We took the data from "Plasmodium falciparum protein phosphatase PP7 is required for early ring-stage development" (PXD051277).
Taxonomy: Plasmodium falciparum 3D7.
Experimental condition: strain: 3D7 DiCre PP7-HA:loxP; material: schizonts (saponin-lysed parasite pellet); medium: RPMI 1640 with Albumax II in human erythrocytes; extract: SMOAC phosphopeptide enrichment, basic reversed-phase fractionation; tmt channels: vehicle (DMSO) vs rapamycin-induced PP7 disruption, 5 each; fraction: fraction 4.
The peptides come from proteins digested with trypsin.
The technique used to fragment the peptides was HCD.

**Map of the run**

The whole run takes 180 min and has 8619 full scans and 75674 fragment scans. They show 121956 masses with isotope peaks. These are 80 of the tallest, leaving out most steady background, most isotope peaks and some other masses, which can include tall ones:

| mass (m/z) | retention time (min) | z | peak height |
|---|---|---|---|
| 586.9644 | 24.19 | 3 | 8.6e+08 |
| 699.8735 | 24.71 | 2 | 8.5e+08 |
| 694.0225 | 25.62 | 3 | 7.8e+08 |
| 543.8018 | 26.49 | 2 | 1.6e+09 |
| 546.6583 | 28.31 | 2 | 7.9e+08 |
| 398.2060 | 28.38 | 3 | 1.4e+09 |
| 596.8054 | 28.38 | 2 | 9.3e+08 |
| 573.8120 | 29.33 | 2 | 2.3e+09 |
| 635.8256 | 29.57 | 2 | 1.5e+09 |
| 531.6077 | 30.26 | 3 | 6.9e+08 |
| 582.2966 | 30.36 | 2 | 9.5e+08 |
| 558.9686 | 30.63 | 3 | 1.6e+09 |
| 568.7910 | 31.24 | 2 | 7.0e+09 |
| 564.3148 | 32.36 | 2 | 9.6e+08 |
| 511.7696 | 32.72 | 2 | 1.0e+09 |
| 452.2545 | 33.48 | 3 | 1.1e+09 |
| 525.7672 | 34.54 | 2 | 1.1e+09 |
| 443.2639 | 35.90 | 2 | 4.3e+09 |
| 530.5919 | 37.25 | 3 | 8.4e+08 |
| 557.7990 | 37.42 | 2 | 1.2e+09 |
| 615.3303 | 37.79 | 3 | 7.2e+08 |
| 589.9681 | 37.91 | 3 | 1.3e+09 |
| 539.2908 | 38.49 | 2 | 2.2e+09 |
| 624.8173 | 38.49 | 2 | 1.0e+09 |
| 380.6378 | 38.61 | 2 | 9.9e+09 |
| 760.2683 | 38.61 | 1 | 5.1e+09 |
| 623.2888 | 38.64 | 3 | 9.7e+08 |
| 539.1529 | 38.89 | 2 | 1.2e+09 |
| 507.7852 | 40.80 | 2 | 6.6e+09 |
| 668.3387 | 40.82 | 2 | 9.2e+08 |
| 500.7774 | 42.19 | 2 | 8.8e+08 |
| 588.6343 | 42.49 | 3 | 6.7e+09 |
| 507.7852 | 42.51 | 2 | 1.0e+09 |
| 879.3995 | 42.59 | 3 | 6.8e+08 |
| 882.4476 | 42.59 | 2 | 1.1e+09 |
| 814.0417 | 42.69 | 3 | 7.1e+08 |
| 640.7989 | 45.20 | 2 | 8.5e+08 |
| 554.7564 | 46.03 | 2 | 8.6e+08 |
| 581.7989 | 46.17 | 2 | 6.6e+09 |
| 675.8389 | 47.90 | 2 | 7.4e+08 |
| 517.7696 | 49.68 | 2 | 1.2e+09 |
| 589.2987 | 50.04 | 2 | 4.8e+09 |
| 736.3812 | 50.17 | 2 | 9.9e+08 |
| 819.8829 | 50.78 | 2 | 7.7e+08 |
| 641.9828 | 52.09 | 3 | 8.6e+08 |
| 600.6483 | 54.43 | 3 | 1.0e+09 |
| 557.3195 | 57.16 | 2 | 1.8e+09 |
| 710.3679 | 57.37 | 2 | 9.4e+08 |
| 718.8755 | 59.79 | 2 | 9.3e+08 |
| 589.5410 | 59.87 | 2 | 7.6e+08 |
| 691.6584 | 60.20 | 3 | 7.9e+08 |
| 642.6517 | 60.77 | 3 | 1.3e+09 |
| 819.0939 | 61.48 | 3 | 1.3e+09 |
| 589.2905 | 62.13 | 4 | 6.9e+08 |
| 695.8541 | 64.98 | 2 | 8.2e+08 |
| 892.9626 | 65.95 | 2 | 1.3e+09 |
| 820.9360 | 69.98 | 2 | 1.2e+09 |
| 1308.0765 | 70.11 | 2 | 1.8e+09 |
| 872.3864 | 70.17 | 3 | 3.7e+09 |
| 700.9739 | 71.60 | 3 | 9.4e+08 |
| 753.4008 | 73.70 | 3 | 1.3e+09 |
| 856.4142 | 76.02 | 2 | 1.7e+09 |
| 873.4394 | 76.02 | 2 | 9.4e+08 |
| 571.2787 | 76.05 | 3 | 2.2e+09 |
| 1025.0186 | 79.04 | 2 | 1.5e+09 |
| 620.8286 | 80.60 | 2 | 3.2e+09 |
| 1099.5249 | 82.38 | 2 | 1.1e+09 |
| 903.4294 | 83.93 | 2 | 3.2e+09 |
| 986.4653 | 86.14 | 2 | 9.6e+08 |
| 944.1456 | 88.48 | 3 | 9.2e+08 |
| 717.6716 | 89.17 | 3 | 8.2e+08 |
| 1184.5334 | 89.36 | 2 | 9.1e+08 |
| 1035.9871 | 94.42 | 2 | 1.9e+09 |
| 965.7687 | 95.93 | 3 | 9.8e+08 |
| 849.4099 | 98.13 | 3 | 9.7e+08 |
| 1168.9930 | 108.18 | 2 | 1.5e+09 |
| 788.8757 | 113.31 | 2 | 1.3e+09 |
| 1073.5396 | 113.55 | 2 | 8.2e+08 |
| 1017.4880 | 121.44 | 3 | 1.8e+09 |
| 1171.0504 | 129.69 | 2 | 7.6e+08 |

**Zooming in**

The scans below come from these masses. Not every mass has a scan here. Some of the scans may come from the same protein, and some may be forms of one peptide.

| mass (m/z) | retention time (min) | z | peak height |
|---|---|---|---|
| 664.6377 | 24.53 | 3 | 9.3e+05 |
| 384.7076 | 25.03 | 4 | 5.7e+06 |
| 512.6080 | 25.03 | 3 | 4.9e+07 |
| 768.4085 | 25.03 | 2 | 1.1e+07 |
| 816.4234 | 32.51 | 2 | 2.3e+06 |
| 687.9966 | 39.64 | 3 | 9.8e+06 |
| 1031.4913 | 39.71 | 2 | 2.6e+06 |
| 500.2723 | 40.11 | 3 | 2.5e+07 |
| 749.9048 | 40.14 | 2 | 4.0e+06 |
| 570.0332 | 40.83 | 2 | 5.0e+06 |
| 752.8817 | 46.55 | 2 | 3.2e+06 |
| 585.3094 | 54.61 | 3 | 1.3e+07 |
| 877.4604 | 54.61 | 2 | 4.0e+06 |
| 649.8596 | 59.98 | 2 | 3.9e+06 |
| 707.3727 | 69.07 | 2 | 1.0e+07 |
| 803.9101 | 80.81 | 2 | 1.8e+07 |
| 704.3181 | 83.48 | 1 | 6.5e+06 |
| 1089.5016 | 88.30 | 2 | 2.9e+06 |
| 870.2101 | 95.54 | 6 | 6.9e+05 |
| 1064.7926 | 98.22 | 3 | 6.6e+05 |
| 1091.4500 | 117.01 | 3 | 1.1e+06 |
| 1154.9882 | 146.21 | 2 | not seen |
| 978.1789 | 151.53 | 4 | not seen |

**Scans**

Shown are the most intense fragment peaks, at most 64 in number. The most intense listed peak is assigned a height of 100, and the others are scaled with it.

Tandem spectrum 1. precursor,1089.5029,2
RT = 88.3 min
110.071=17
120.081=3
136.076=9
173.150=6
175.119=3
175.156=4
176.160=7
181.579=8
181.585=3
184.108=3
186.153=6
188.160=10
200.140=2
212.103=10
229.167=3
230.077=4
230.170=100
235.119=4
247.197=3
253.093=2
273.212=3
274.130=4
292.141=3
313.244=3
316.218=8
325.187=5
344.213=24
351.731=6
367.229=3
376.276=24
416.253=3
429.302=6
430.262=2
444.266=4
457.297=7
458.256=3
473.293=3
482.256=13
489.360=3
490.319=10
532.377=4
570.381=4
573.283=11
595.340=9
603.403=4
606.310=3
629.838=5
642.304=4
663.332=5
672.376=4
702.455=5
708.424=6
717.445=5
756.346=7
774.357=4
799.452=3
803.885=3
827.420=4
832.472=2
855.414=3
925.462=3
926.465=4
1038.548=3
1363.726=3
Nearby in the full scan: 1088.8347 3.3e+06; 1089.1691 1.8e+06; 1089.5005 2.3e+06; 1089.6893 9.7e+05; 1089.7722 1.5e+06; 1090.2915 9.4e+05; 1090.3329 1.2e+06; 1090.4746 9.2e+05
Peak annotations:
376.276 y1 +K(+229.16)
490.319 y2 +N
603.403 y3 +I
717.445 y4 +N
832.472 y5 +D
344.213 b1 +(+229.16)-N
458.256 b2 +N
573.283 b3 +D
473.293 y2-NH3
642.304 b4-H3PO4
756.346 b5-H3PO4
855.414 b6-H3PO4
316.218 a1
430.262 a2
120.081 imm F
230.170 cleaved tag
Top hit: (+229.16)-NNDS(+79.97)NVMFDDNINK(+229.16), secure, 99%
From: ubiquitinyl hydrolase 1 (PF3D7_1408700, Q8IM09)

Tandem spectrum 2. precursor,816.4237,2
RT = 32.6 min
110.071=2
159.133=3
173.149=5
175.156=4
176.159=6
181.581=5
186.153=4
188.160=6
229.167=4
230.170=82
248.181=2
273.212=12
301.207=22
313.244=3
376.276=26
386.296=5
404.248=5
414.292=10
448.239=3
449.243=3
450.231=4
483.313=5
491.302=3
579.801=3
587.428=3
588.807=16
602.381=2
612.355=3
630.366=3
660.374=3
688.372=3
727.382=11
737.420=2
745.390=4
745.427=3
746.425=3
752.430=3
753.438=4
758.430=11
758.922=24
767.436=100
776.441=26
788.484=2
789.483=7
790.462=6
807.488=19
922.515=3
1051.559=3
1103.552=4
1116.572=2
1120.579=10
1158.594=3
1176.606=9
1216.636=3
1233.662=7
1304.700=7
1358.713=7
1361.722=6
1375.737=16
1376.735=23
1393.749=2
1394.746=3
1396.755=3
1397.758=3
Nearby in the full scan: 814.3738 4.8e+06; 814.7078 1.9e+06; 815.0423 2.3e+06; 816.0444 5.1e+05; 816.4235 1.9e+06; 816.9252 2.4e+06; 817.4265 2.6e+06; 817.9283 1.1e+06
Peak annotations:
376.276 y1 +K(+229.16)
807.488 y5
404.248 y5++
922.515 y6 +D
1051.559 y7 +E
301.207 b1 +(+229.16)-A
414.292 b2 +L
602.381 y3-NH3
789.483 y5-H2O
790.462 y5-NH3
1120.579 y8-H3PO4
1233.662 y9-H3PO4
483.313 b3-H3PO4
612.355 b4-H3PO4
727.382 b5-H3PO4
1158.594 b9-H3PO4
579.801 b9-H3PO4++
273.212 a1
386.296 a2
767.436 precursor-H3PO4++
230.170 cleaved tag
Top hit: (+229.16)-ALS(+79.97)EDSTSRK(+229.16), secure, 99%
From: ubiquitinyl hydrolase 1 (PF3D7_1408700, Q8IM09)

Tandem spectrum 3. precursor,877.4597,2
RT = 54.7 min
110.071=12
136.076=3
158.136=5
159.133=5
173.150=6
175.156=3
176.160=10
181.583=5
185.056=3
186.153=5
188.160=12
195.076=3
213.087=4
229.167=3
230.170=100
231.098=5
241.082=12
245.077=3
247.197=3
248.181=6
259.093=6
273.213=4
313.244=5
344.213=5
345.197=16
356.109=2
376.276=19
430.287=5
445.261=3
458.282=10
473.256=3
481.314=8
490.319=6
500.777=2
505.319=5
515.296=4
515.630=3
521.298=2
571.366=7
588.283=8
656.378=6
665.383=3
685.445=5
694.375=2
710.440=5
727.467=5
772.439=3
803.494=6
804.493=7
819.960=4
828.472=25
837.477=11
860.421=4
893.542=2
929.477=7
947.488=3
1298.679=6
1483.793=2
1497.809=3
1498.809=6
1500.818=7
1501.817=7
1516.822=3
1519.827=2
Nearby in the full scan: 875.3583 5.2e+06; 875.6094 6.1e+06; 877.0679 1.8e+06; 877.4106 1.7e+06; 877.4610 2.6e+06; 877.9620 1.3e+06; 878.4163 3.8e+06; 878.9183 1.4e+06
Peak annotations:
376.276 y1 +K(+229.16)
505.319 y2 +E
345.197 b1 +(+229.16)-D
458.282 b2 +I
571.366 b3 +I
727.467 b4 +R
929.477 y6-H3PO4
656.378 y9-H3PO4++
710.440 b4-NH3
893.542 b6-H3PO4
430.287 a2
828.472 precursor-H3PO4++
230.170 cleaved tag
Top hit: (+229.16)-DIIRPS(+79.97)EEEK(+229.16), secure, 99%
From: ubiquitinyl hydrolase 1 (PF3D7_1408700, Q8IM09)

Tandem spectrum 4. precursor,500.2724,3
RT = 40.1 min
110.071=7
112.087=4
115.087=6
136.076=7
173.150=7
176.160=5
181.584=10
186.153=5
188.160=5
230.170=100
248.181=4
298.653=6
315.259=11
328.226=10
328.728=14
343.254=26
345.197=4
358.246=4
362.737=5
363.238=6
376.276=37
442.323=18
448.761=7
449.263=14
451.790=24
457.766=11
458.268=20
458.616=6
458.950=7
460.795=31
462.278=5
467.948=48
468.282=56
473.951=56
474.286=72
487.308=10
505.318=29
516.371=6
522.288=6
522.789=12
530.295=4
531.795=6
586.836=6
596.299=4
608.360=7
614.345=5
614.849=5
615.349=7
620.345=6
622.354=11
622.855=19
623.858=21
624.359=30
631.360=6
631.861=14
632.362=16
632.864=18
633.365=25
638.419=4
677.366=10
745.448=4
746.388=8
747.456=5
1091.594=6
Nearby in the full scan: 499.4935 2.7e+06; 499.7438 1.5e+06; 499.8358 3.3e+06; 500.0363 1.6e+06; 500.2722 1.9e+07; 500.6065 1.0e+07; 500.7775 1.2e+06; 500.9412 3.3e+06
Peak annotations:
376.276 y1 +K(+229.16)
505.318 y2 +E
620.345 y3 +D
677.366 y4 +G
343.254 b1 +(+229.16)-L
442.323 b2 +V
328.226 b4++ +GR
487.308 y2-H2O
746.388 y5-H3PO4
638.419 b4-NH3
362.737 b5-H3PO4++
448.761 b7-H3PO4++
315.259 a1
112.087 imm R-NH3
230.170 cleaved tag
Top hit: (+229.16)-LVGRS(+79.97)GDEK(+229.16), secure, 99%
From: ubiquitinyl hydrolase 1 (PF3D7_1408700, Q8IM09)

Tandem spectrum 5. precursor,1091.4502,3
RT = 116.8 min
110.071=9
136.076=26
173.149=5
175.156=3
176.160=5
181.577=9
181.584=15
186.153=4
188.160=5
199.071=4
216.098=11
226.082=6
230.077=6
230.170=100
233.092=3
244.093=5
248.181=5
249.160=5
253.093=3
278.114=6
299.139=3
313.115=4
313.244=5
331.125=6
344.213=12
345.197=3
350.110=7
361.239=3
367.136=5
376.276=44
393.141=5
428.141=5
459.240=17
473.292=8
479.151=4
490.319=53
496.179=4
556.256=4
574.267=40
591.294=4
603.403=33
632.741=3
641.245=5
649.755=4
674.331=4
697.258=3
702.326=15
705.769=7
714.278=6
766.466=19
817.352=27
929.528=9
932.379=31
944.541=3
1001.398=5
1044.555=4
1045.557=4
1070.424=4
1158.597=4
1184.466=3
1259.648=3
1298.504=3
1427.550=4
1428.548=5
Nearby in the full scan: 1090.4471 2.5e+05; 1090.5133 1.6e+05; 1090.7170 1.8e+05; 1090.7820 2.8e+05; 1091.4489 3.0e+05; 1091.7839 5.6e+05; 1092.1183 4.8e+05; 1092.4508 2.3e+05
Peak annotations:
376.276 y1 +K(+229.16)
490.319 y2 +N
603.403 y3 +I
766.466 y4 +Y
929.528 y5 +Y
1044.555 y6 +D
1158.597 y7 +N
1259.648 y8 +T
344.213 b1 +(+229.16)-N
459.240 b2 +D
574.267 b3 +D
702.326 b4 +Q
817.352 b5 +D
932.379 b6 +D
473.292 y2-NH3
556.256 b3-H2O
1001.398 b7-H3PO4
674.331 a4
216.098 internal-NT
230.077 internal-ND
244.093 internal-DQ
278.114 internal-YN
313.115 internal-TND-H2O
331.125 internal-TND
393.141 internal-NDY
136.076 imm Y
230.170 cleaved tag
1045.557 y6 iso1
Top hit: (+229.16)-NDDQDDS(+79.97)S(+79.97)NNELYNTNDYYINK(+229.16), uncertain, 55%; or (+229.16)-NDDQDDS(+79.97)SNNELY(+79.97)NTNDYYINK(+229.16), outside chance, 25%; or (+229.16)-NDDQDDSS(+79.97)NNELY(+79.97)NTNDYYINK(+229.16), outside chance, 10%
From: ubiquitinyl hydrolase 1 (PF3D7_1408700, Q8IM09)

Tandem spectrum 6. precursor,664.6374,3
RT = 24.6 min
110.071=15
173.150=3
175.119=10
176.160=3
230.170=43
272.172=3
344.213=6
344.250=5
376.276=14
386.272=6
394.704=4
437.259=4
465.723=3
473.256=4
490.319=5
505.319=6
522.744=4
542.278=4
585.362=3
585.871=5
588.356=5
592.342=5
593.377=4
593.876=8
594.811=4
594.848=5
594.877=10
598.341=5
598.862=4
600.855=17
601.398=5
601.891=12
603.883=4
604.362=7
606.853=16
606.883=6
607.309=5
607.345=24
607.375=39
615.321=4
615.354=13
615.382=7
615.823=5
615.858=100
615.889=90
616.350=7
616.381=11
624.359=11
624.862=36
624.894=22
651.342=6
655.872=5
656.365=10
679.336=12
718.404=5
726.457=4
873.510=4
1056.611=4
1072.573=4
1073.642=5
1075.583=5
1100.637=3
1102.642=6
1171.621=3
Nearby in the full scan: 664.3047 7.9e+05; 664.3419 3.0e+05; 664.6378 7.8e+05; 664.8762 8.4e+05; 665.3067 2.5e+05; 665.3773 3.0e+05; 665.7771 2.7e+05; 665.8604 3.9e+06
Peak annotations:
376.276 y1 +K(+229.16)
490.319 y2 +N
604.362 y3 +N
718.404 y4 +N
344.213 b1 +(+229.16)-N
473.256 b2 +E
542.278 b3-H3PO4
679.336 b4-H3PO4
465.723 b6-H3PO4++
522.744 b7-H3PO4++
110.071 imm H
230.170 cleaved tag
Top hit: (+229.16)-NES(+79.97)HHNNMNNNK(+229.16) via the M+1 peak, probable, 90%
From: ubiquitinyl hydrolase 1 (PF3D7_1408700, Q8IM09)

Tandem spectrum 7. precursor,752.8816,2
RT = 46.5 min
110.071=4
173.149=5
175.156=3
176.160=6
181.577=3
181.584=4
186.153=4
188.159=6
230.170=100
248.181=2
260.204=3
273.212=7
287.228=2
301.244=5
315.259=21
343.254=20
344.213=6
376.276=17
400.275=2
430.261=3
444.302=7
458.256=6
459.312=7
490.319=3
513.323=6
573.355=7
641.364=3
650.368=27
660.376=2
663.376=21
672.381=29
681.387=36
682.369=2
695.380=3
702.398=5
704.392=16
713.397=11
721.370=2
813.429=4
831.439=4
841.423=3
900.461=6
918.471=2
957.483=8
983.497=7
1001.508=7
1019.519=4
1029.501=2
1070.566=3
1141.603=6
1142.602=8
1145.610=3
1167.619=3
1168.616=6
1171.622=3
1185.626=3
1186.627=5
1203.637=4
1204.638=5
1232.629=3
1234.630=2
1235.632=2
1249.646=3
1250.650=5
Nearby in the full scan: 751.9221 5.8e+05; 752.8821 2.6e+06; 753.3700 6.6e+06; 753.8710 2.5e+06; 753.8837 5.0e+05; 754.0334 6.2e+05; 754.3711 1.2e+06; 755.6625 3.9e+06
Peak annotations:
376.276 y1 +K(+229.16)
490.319 y2 +N
344.213 b1 +(+229.16)-N
458.256 b2 +N
1029.501 y6-H2O
430.261 a2
230.170 cleaved tag
Top hit: (+229.16)-NNISY(+79.97)NNK(+229.16), uncertain, 55%; or (+229.16)-NNLSY(+79.97)NNK(+229.16), outside chance, 20%; or (+229.16)-NNLS(+79.97)YNNK(+229.16), outside chance, 15%
From: ubiquitinyl hydrolase 1 (PF3D7_1408700, Q8IM09)

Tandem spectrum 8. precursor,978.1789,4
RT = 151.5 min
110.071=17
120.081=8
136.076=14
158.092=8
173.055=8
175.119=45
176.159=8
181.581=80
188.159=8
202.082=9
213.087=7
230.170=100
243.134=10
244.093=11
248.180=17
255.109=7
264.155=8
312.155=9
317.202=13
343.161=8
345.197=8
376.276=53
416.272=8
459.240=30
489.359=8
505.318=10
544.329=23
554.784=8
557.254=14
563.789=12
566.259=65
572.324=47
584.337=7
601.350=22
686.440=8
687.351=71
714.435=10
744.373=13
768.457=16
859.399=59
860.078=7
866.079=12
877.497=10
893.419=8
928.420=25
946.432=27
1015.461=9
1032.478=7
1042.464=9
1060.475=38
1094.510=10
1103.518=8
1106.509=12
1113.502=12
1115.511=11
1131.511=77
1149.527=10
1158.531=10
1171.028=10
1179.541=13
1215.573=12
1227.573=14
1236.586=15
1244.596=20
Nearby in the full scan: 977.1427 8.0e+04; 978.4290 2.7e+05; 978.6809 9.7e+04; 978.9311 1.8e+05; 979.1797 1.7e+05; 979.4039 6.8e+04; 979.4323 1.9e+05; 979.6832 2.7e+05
Peak annotations: nothing assigned
Top hit: no confident match

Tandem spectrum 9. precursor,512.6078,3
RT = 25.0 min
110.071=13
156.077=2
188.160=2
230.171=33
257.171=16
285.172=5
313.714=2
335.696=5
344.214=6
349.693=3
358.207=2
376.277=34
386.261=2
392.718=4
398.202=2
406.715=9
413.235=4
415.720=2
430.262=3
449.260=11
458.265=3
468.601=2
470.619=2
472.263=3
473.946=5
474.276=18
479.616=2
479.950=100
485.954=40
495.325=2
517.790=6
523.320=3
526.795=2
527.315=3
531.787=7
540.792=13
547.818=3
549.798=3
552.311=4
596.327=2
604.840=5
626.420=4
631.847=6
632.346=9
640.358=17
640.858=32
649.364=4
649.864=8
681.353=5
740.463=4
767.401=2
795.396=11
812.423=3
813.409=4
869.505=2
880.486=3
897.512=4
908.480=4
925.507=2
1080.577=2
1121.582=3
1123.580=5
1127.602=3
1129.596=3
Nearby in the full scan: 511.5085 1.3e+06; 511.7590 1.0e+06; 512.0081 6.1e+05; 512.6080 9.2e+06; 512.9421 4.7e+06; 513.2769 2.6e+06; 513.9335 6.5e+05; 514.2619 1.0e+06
Peak annotations:
376.277 y1 +K(+229.16)
257.171 y2++ +H
626.420 y3 +I
313.714 y3++
740.463 y4 +N
869.505 y5 +E
344.214 b1 +(+229.16)-N
495.325 y2-H2O
547.818 y7-H3PO4++
413.235 b2-H3PO4
285.172 b3-H3PO4++
349.693 b4-H3PO4++
812.423 b5-H3PO4
406.715 b5-H3PO4++
925.507 b6-H3PO4
531.787 b7-H3PO4++
479.950 precursor-H3PO4+++
110.071 imm H
230.171 cleaved tag
Top hit: (+229.16)-NS(+79.97)RENIHK(+229.16), secure, 99%
From: Protein phosphatase 1 regulatory subunit 21 N-terminal domain-containing protein (PF3D7_0406700, C0H492)

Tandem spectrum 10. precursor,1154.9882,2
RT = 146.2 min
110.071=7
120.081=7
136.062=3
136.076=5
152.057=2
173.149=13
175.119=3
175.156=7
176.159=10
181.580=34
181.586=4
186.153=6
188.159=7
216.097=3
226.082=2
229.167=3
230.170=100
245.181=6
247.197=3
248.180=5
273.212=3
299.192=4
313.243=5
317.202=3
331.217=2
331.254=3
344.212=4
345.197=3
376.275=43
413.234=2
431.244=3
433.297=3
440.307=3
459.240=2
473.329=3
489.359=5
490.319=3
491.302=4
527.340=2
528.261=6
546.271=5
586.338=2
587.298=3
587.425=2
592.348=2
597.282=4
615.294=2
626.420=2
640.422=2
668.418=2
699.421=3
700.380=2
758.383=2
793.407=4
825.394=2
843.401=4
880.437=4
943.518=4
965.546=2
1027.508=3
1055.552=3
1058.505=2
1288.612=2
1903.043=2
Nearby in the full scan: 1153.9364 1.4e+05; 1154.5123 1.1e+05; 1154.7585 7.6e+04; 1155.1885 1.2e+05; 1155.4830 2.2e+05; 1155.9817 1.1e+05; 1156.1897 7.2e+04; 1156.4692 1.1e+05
Peak annotations:
376.275 y1 +K(+229.16)
491.302 y2 +D
793.407 y5 +GNM
317.202 b1 +(+229.16)-S
431.244 b2 +N
546.271 b3 +D
413.234 b2-H2O
528.261 b3-H2O
615.294 b4-H3PO4
843.401 b6-H3PO4
120.081 imm F
230.170 cleaved tag
Top hit: (+229.16)-SNDS(+79.97)IDNFFS(+79.97)GNMDK(+229.16), probable, 85%; or (+229.16)-S(+79.97)NDS(+79.97)IDNFFSGNMDK(+229.16), outside chance, 10%
From: ubiquitinyl hydrolase 1 (PF3D7_1408700, Q8IM09)

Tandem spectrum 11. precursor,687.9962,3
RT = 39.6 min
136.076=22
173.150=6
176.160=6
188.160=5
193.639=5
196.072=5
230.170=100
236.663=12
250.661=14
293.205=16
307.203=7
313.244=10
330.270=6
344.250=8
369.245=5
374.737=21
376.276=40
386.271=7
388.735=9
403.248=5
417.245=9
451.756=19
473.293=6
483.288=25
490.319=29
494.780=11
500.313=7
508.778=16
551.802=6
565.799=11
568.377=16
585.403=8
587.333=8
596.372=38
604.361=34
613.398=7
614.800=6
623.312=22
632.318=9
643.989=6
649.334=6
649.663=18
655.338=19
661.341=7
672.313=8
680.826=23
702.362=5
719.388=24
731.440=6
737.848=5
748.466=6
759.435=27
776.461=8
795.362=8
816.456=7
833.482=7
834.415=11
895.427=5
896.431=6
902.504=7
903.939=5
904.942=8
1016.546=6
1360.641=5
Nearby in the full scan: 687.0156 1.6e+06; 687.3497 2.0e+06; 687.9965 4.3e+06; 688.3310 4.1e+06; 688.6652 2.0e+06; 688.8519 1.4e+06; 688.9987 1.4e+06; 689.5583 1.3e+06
Peak annotations:
376.276 y1 +K(+229.16)
490.319 y2 +N
604.361 y3 +N
719.388 y4 +D
834.415 y5 +D
386.271 b1 +(+229.16)-R
193.639 b1++
500.313 b2 +N
250.661 b2++
613.398 b3 +L
307.203 b3++
776.461 b4 +Y
388.735 b4++
833.482 b5 +G
417.245 b5++
473.293 y2-NH3
587.333 y3-NH3
702.362 y4-NH3
483.288 b2-NH3
596.372 b3-NH3
759.435 b4-NH3
816.456 b5-NH3
902.504 b6-H3PO4
451.756 b6-H3PO4++
1016.546 b7-H3PO4
508.778 b7-H3PO4++
565.799 b8-H3PO4++
623.312 b9-H3PO4++
1360.641 b10-H3PO4
680.826 b10-H3PO4++
737.848 b11-H3PO4++
585.403 a3
748.466 a4
655.338 precursor-H3PO4+++
136.076 imm Y
230.170 cleaved tag
Top hit: (+229.16)-RNLYGS(+79.97)NNDDNNK(+229.16), secure, 99%
From: ubiquitinyl hydrolase 1 (PF3D7_1408700, Q8IM09)

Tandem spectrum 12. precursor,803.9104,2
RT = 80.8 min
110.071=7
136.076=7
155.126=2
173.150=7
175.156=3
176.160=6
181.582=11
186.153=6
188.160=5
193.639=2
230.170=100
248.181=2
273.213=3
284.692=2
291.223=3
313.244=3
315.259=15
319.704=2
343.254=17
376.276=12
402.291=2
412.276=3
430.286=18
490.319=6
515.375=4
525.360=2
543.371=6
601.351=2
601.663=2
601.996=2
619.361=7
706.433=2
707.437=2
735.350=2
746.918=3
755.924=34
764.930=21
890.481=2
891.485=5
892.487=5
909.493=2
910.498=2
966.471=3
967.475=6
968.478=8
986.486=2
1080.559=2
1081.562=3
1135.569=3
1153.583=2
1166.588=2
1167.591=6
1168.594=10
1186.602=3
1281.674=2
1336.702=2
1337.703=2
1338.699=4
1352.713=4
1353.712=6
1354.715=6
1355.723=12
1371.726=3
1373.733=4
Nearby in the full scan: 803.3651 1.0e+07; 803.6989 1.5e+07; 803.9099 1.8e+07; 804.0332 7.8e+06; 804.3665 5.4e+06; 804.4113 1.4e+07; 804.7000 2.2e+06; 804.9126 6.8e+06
Peak annotations:
376.276 y1 +K(+229.16)
490.319 y2 +N
619.361 y3 +E
343.254 b1 +(+229.16)-I
430.286 b2 +S
543.371 b3 +I
706.433 b4 +Y
601.351 y3-H2O
966.471 y6-H3PO4
1166.588 y8-H3PO4
412.276 b2-H2O
525.360 b3-H2O
890.481 b6-H3PO4
315.259 a1
402.291 a2
515.375 a3
136.076 imm Y
230.170 cleaved tag
Top hit: (+229.16)-ISIYS(+79.97)DENK(+229.16), secure, 99%
From: Uncharacterized protein (PF3D7_1437300, Q8IL93)

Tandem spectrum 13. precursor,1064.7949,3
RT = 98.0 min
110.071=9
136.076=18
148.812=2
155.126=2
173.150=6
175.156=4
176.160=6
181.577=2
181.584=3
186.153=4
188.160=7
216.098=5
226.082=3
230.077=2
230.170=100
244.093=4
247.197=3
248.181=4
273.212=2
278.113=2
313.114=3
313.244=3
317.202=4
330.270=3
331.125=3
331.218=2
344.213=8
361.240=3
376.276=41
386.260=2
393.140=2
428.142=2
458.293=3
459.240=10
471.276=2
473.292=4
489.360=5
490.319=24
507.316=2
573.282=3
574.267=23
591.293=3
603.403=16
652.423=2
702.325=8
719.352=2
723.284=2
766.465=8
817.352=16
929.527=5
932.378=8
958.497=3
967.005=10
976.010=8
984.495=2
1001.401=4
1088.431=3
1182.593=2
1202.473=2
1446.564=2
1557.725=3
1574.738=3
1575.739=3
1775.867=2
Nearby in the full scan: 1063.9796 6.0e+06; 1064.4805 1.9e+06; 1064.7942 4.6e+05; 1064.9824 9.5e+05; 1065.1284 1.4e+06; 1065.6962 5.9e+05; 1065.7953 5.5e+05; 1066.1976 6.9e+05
Peak annotations:
376.276 y1 +K(+229.16)
490.319 y2 +N
603.403 y3 +I
766.465 y4 +Y
929.527 y5 +Y
344.213 b1 +(+229.16)-N
459.240 b2 +D
574.267 b3 +D
702.325 b4 +Q
817.352 b5 +D
932.378 b6 +D
473.292 y2-NH3
1001.401 b7-H3PO4
1088.431 b8-H3PO4
1202.473 b9-H3PO4
216.098 internal-NT
230.077 internal-ND
244.093 internal-DQ
278.113 internal-YN
313.114 internal-TND-H2O
331.125 internal-TND
393.140 internal-NDY
136.076 imm Y
230.170 cleaved tag
Top hit: (+229.16)-NDDQDDS(+79.97)SNNELYNTNDYYINK(+229.16), favoured, 65%; or (+229.16)-NDDQDDSS(+79.97)NNELYNTNDYYINK(+229.16), outside chance, 30%
From: ubiquitinyl hydrolase 1 (PF3D7_1408700, Q8IM09)

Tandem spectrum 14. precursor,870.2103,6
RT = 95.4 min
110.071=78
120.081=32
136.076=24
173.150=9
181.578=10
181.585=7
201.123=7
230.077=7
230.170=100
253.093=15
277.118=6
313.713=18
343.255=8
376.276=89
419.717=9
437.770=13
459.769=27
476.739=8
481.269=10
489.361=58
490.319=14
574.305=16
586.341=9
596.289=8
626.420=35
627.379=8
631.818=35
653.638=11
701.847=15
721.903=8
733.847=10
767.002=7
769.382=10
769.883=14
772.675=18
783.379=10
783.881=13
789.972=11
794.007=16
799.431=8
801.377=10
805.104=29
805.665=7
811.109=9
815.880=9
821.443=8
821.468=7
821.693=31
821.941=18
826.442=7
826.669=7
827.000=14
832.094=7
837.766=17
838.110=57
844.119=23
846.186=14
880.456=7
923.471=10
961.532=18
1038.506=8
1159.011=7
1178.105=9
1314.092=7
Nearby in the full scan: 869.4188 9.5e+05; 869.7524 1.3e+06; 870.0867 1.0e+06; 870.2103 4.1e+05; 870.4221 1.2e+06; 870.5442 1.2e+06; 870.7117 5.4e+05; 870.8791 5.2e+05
Peak annotations:
376.276 y1 +K(+229.16)
489.361 y2 +L
626.420 y3 +H
313.713 y3++
961.532 y6 +GYD
481.269 y6++
721.903 y10++
923.471 y14++
459.769 b4++
574.305 b6++ +ND
631.818 b7++ +D
733.847 b9++ +M(+15.99)G
826.669 b17+++
230.077 internal-DN
253.093 internal-DH
277.118 internal-FE
110.071 imm H
120.081 imm F
136.076 imm Y
230.170 cleaved tag
827.000 b17+++ iso1
Top hit: (+229.16)-SK(+229.16)EDNDDM(+15.99)GY(+79.97)HTGDENDIFEDC(+57.02)NDSNSDRPIDGYDHLK(+229.16), uncertain, 50%; or (+229.16)-SK(+229.16)EDNDDM(+15.99)GYHT(+79.97)GDENDIFEDC(+57.02)NDSNSDRPIDGYDHLK(+229.16), outside chance, 35%
From: non-specific serine/threonine protein kinase (PF3D7_1039000, Q8IJ21)

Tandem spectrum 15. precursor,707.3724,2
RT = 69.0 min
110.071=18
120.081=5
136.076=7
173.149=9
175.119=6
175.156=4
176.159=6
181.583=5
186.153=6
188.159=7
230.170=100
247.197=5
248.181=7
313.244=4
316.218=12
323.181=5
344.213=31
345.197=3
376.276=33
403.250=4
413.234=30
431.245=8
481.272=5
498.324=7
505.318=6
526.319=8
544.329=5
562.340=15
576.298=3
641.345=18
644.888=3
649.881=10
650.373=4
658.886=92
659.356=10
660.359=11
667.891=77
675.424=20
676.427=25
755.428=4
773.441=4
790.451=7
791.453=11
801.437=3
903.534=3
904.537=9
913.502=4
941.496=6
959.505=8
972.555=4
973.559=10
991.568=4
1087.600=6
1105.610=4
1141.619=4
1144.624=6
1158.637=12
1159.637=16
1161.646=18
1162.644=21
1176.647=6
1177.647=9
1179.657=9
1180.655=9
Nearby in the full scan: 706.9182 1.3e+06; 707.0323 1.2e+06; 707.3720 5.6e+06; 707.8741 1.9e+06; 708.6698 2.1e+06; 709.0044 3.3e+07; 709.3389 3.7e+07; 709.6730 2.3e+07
Peak annotations:
376.276 y1 +K(+229.16)
505.318 y2 +E
562.340 y3 +G
675.424 y4 +L
790.451 y5 +D
903.534 y6 +I
344.213 b1 +(+229.16)-N
544.329 y3-H2O
972.555 y7-H3PO4
413.234 b2-H3PO4
526.319 b3-H3PO4
641.345 b4-H3PO4
316.218 a1
230.170 cleaved tag
Top hit: (+229.16)-NS(+79.97)IDLGEK(+229.16), secure, 99%
From: ubiquitinyl hydrolase 1 (PF3D7_1408700, Q8IM09)

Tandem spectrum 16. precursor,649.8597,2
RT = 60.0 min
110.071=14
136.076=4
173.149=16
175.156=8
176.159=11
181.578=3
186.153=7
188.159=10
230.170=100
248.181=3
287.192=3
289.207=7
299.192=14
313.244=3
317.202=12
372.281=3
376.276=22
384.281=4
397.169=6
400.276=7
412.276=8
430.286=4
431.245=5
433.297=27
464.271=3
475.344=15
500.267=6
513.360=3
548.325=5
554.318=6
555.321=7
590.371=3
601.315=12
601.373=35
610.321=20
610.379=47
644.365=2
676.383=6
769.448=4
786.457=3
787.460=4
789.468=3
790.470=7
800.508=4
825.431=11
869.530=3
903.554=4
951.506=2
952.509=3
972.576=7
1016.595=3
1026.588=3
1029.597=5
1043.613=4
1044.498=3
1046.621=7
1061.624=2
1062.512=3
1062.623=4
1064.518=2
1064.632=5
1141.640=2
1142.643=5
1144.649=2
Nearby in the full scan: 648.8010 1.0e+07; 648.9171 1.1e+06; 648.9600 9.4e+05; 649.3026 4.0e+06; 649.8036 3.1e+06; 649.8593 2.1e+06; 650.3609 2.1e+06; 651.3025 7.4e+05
Peak annotations:
376.276 y1 +K(+229.16)
433.297 y2 +G
548.325 y3 +D
676.383 y4 +Q
789.468 y5 +I
397.169 b1 +(+229.16)-S(+79.97)
412.276 b2-H3PO4
230.170 cleaved tag
Top hit: (+229.16)-S(+79.97)IIQDGK(+229.16), probable, 90%
From: TFIIS central domain-containing protein, putative (PF3D7_1127800, Q8II85)

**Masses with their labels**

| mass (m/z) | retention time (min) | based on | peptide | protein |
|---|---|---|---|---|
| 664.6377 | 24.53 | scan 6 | (+229.16)-NES(+79.97)HHNNMNNNK(+229.16) via the M+1 peak | ubiquitinyl hydrolase 1 (Q8IM09) |
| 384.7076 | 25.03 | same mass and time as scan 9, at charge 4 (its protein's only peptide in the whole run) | (+229.16)-NS(+79.97)RENIHK(+229.16) | Protein phosphatase 1 regulatory subunit 21 N-terminal domain-containing protein (C0H492) (rests on one peptide) |
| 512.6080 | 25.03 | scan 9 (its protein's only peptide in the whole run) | (+229.16)-NS(+79.97)RENIHK(+229.16) | Protein phosphatase 1 regulatory subunit 21 N-terminal domain-containing protein (C0H492) (rests on one peptide) |
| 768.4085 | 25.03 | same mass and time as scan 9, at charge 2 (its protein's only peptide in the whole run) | (+229.16)-NS(+79.97)RENIHK(+229.16) | Protein phosphatase 1 regulatory subunit 21 N-terminal domain-containing protein (C0H492) (rests on one peptide) |
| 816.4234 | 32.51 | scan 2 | (+229.16)-ALS(+79.97)EDSTSRK(+229.16) | ubiquitinyl hydrolase 1 (Q8IM09) |
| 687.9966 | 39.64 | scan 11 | (+229.16)-RNLYGS(+79.97)NNDDNNK(+229.16) | ubiquitinyl hydrolase 1 (Q8IM09) |
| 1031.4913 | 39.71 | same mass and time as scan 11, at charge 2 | (+229.16)-RNLYGS(+79.97)NNDDNNK(+229.16) | ubiquitinyl hydrolase 1 (Q8IM09) |
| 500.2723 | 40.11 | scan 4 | (+229.16)-LVGRS(+79.97)GDEK(+229.16) | ubiquitinyl hydrolase 1 (Q8IM09) |
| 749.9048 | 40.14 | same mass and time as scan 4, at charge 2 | (+229.16)-LVGRS(+79.97)GDEK(+229.16) | ubiquitinyl hydrolase 1 (Q8IM09) |
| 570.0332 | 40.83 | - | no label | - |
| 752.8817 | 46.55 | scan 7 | (+229.16)-NNISY(+79.97)NNK(+229.16) (site uncertain) | ubiquitinyl hydrolase 1 (Q8IM09) |
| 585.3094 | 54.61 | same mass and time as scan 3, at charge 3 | (+229.16)-DIIRPS(+79.97)EEEK(+229.16) | ubiquitinyl hydrolase 1 (Q8IM09) |
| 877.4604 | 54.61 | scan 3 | (+229.16)-DIIRPS(+79.97)EEEK(+229.16) | ubiquitinyl hydrolase 1 (Q8IM09) |
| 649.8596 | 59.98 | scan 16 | (+229.16)-S(+79.97)IIQDGK(+229.16) | TFIIS central domain-containing protein, putative (Q8II85) |
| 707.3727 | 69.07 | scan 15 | (+229.16)-NS(+79.97)IDLGEK(+229.16) | ubiquitinyl hydrolase 1 (Q8IM09) |
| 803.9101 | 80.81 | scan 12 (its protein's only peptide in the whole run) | (+229.16)-ISIYS(+79.97)DENK(+229.16) | Uncharacterized protein (Q8IL93) (rests on one peptide) |
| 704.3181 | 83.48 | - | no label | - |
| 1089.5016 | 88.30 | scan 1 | (+229.16)-NNDS(+79.97)NVMFDDNINK(+229.16) | ubiquitinyl hydrolase 1 (Q8IM09) |
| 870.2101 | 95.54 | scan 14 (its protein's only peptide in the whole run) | (+229.16)-SK(+229.16)EDNDDM(+15.99)GY(+79.97)HTGDENDIFEDC(+57.02)NDSNSDRPIDGYDHLK(+229.16) (site uncertain) | non-specific serine/threonine protein kinase (Q8IJ21) (rests on one peptide) |
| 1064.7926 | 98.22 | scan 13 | (+229.16)-NDDQDDS(+79.97)SNNELYNTNDYYINK(+229.16) (site uncertain) | ubiquitinyl hydrolase 1 (Q8IM09) |
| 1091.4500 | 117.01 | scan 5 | (+229.16)-NDDQDDS(+79.97)S(+79.97)NNELYNTNDYYINK(+229.16) (site uncertain) | ubiquitinyl hydrolase 1 (Q8IM09) |
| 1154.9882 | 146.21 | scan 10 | (+229.16)-SNDS(+79.97)IDNFFS(+79.97)GNMDK(+229.16) (site uncertain) | ubiquitinyl hydrolase 1 (Q8IM09) |
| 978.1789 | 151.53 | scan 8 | no label | - |

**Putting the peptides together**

- Scans 1, 2, 3, 4, 5, 6, 7, 10, 11, 13 and 15: 10 peptides of ubiquitinyl hydrolase 1 (PF3D7_1408700, Q8IM09). These scans cover residues 1366-1375, 1925-1932, 3061-3082, 3228-3236, 3798-3811, 4661-4668, 5058-5067, 5236-5248, 6476-6490 and 6858-6869 of its 7182 residues.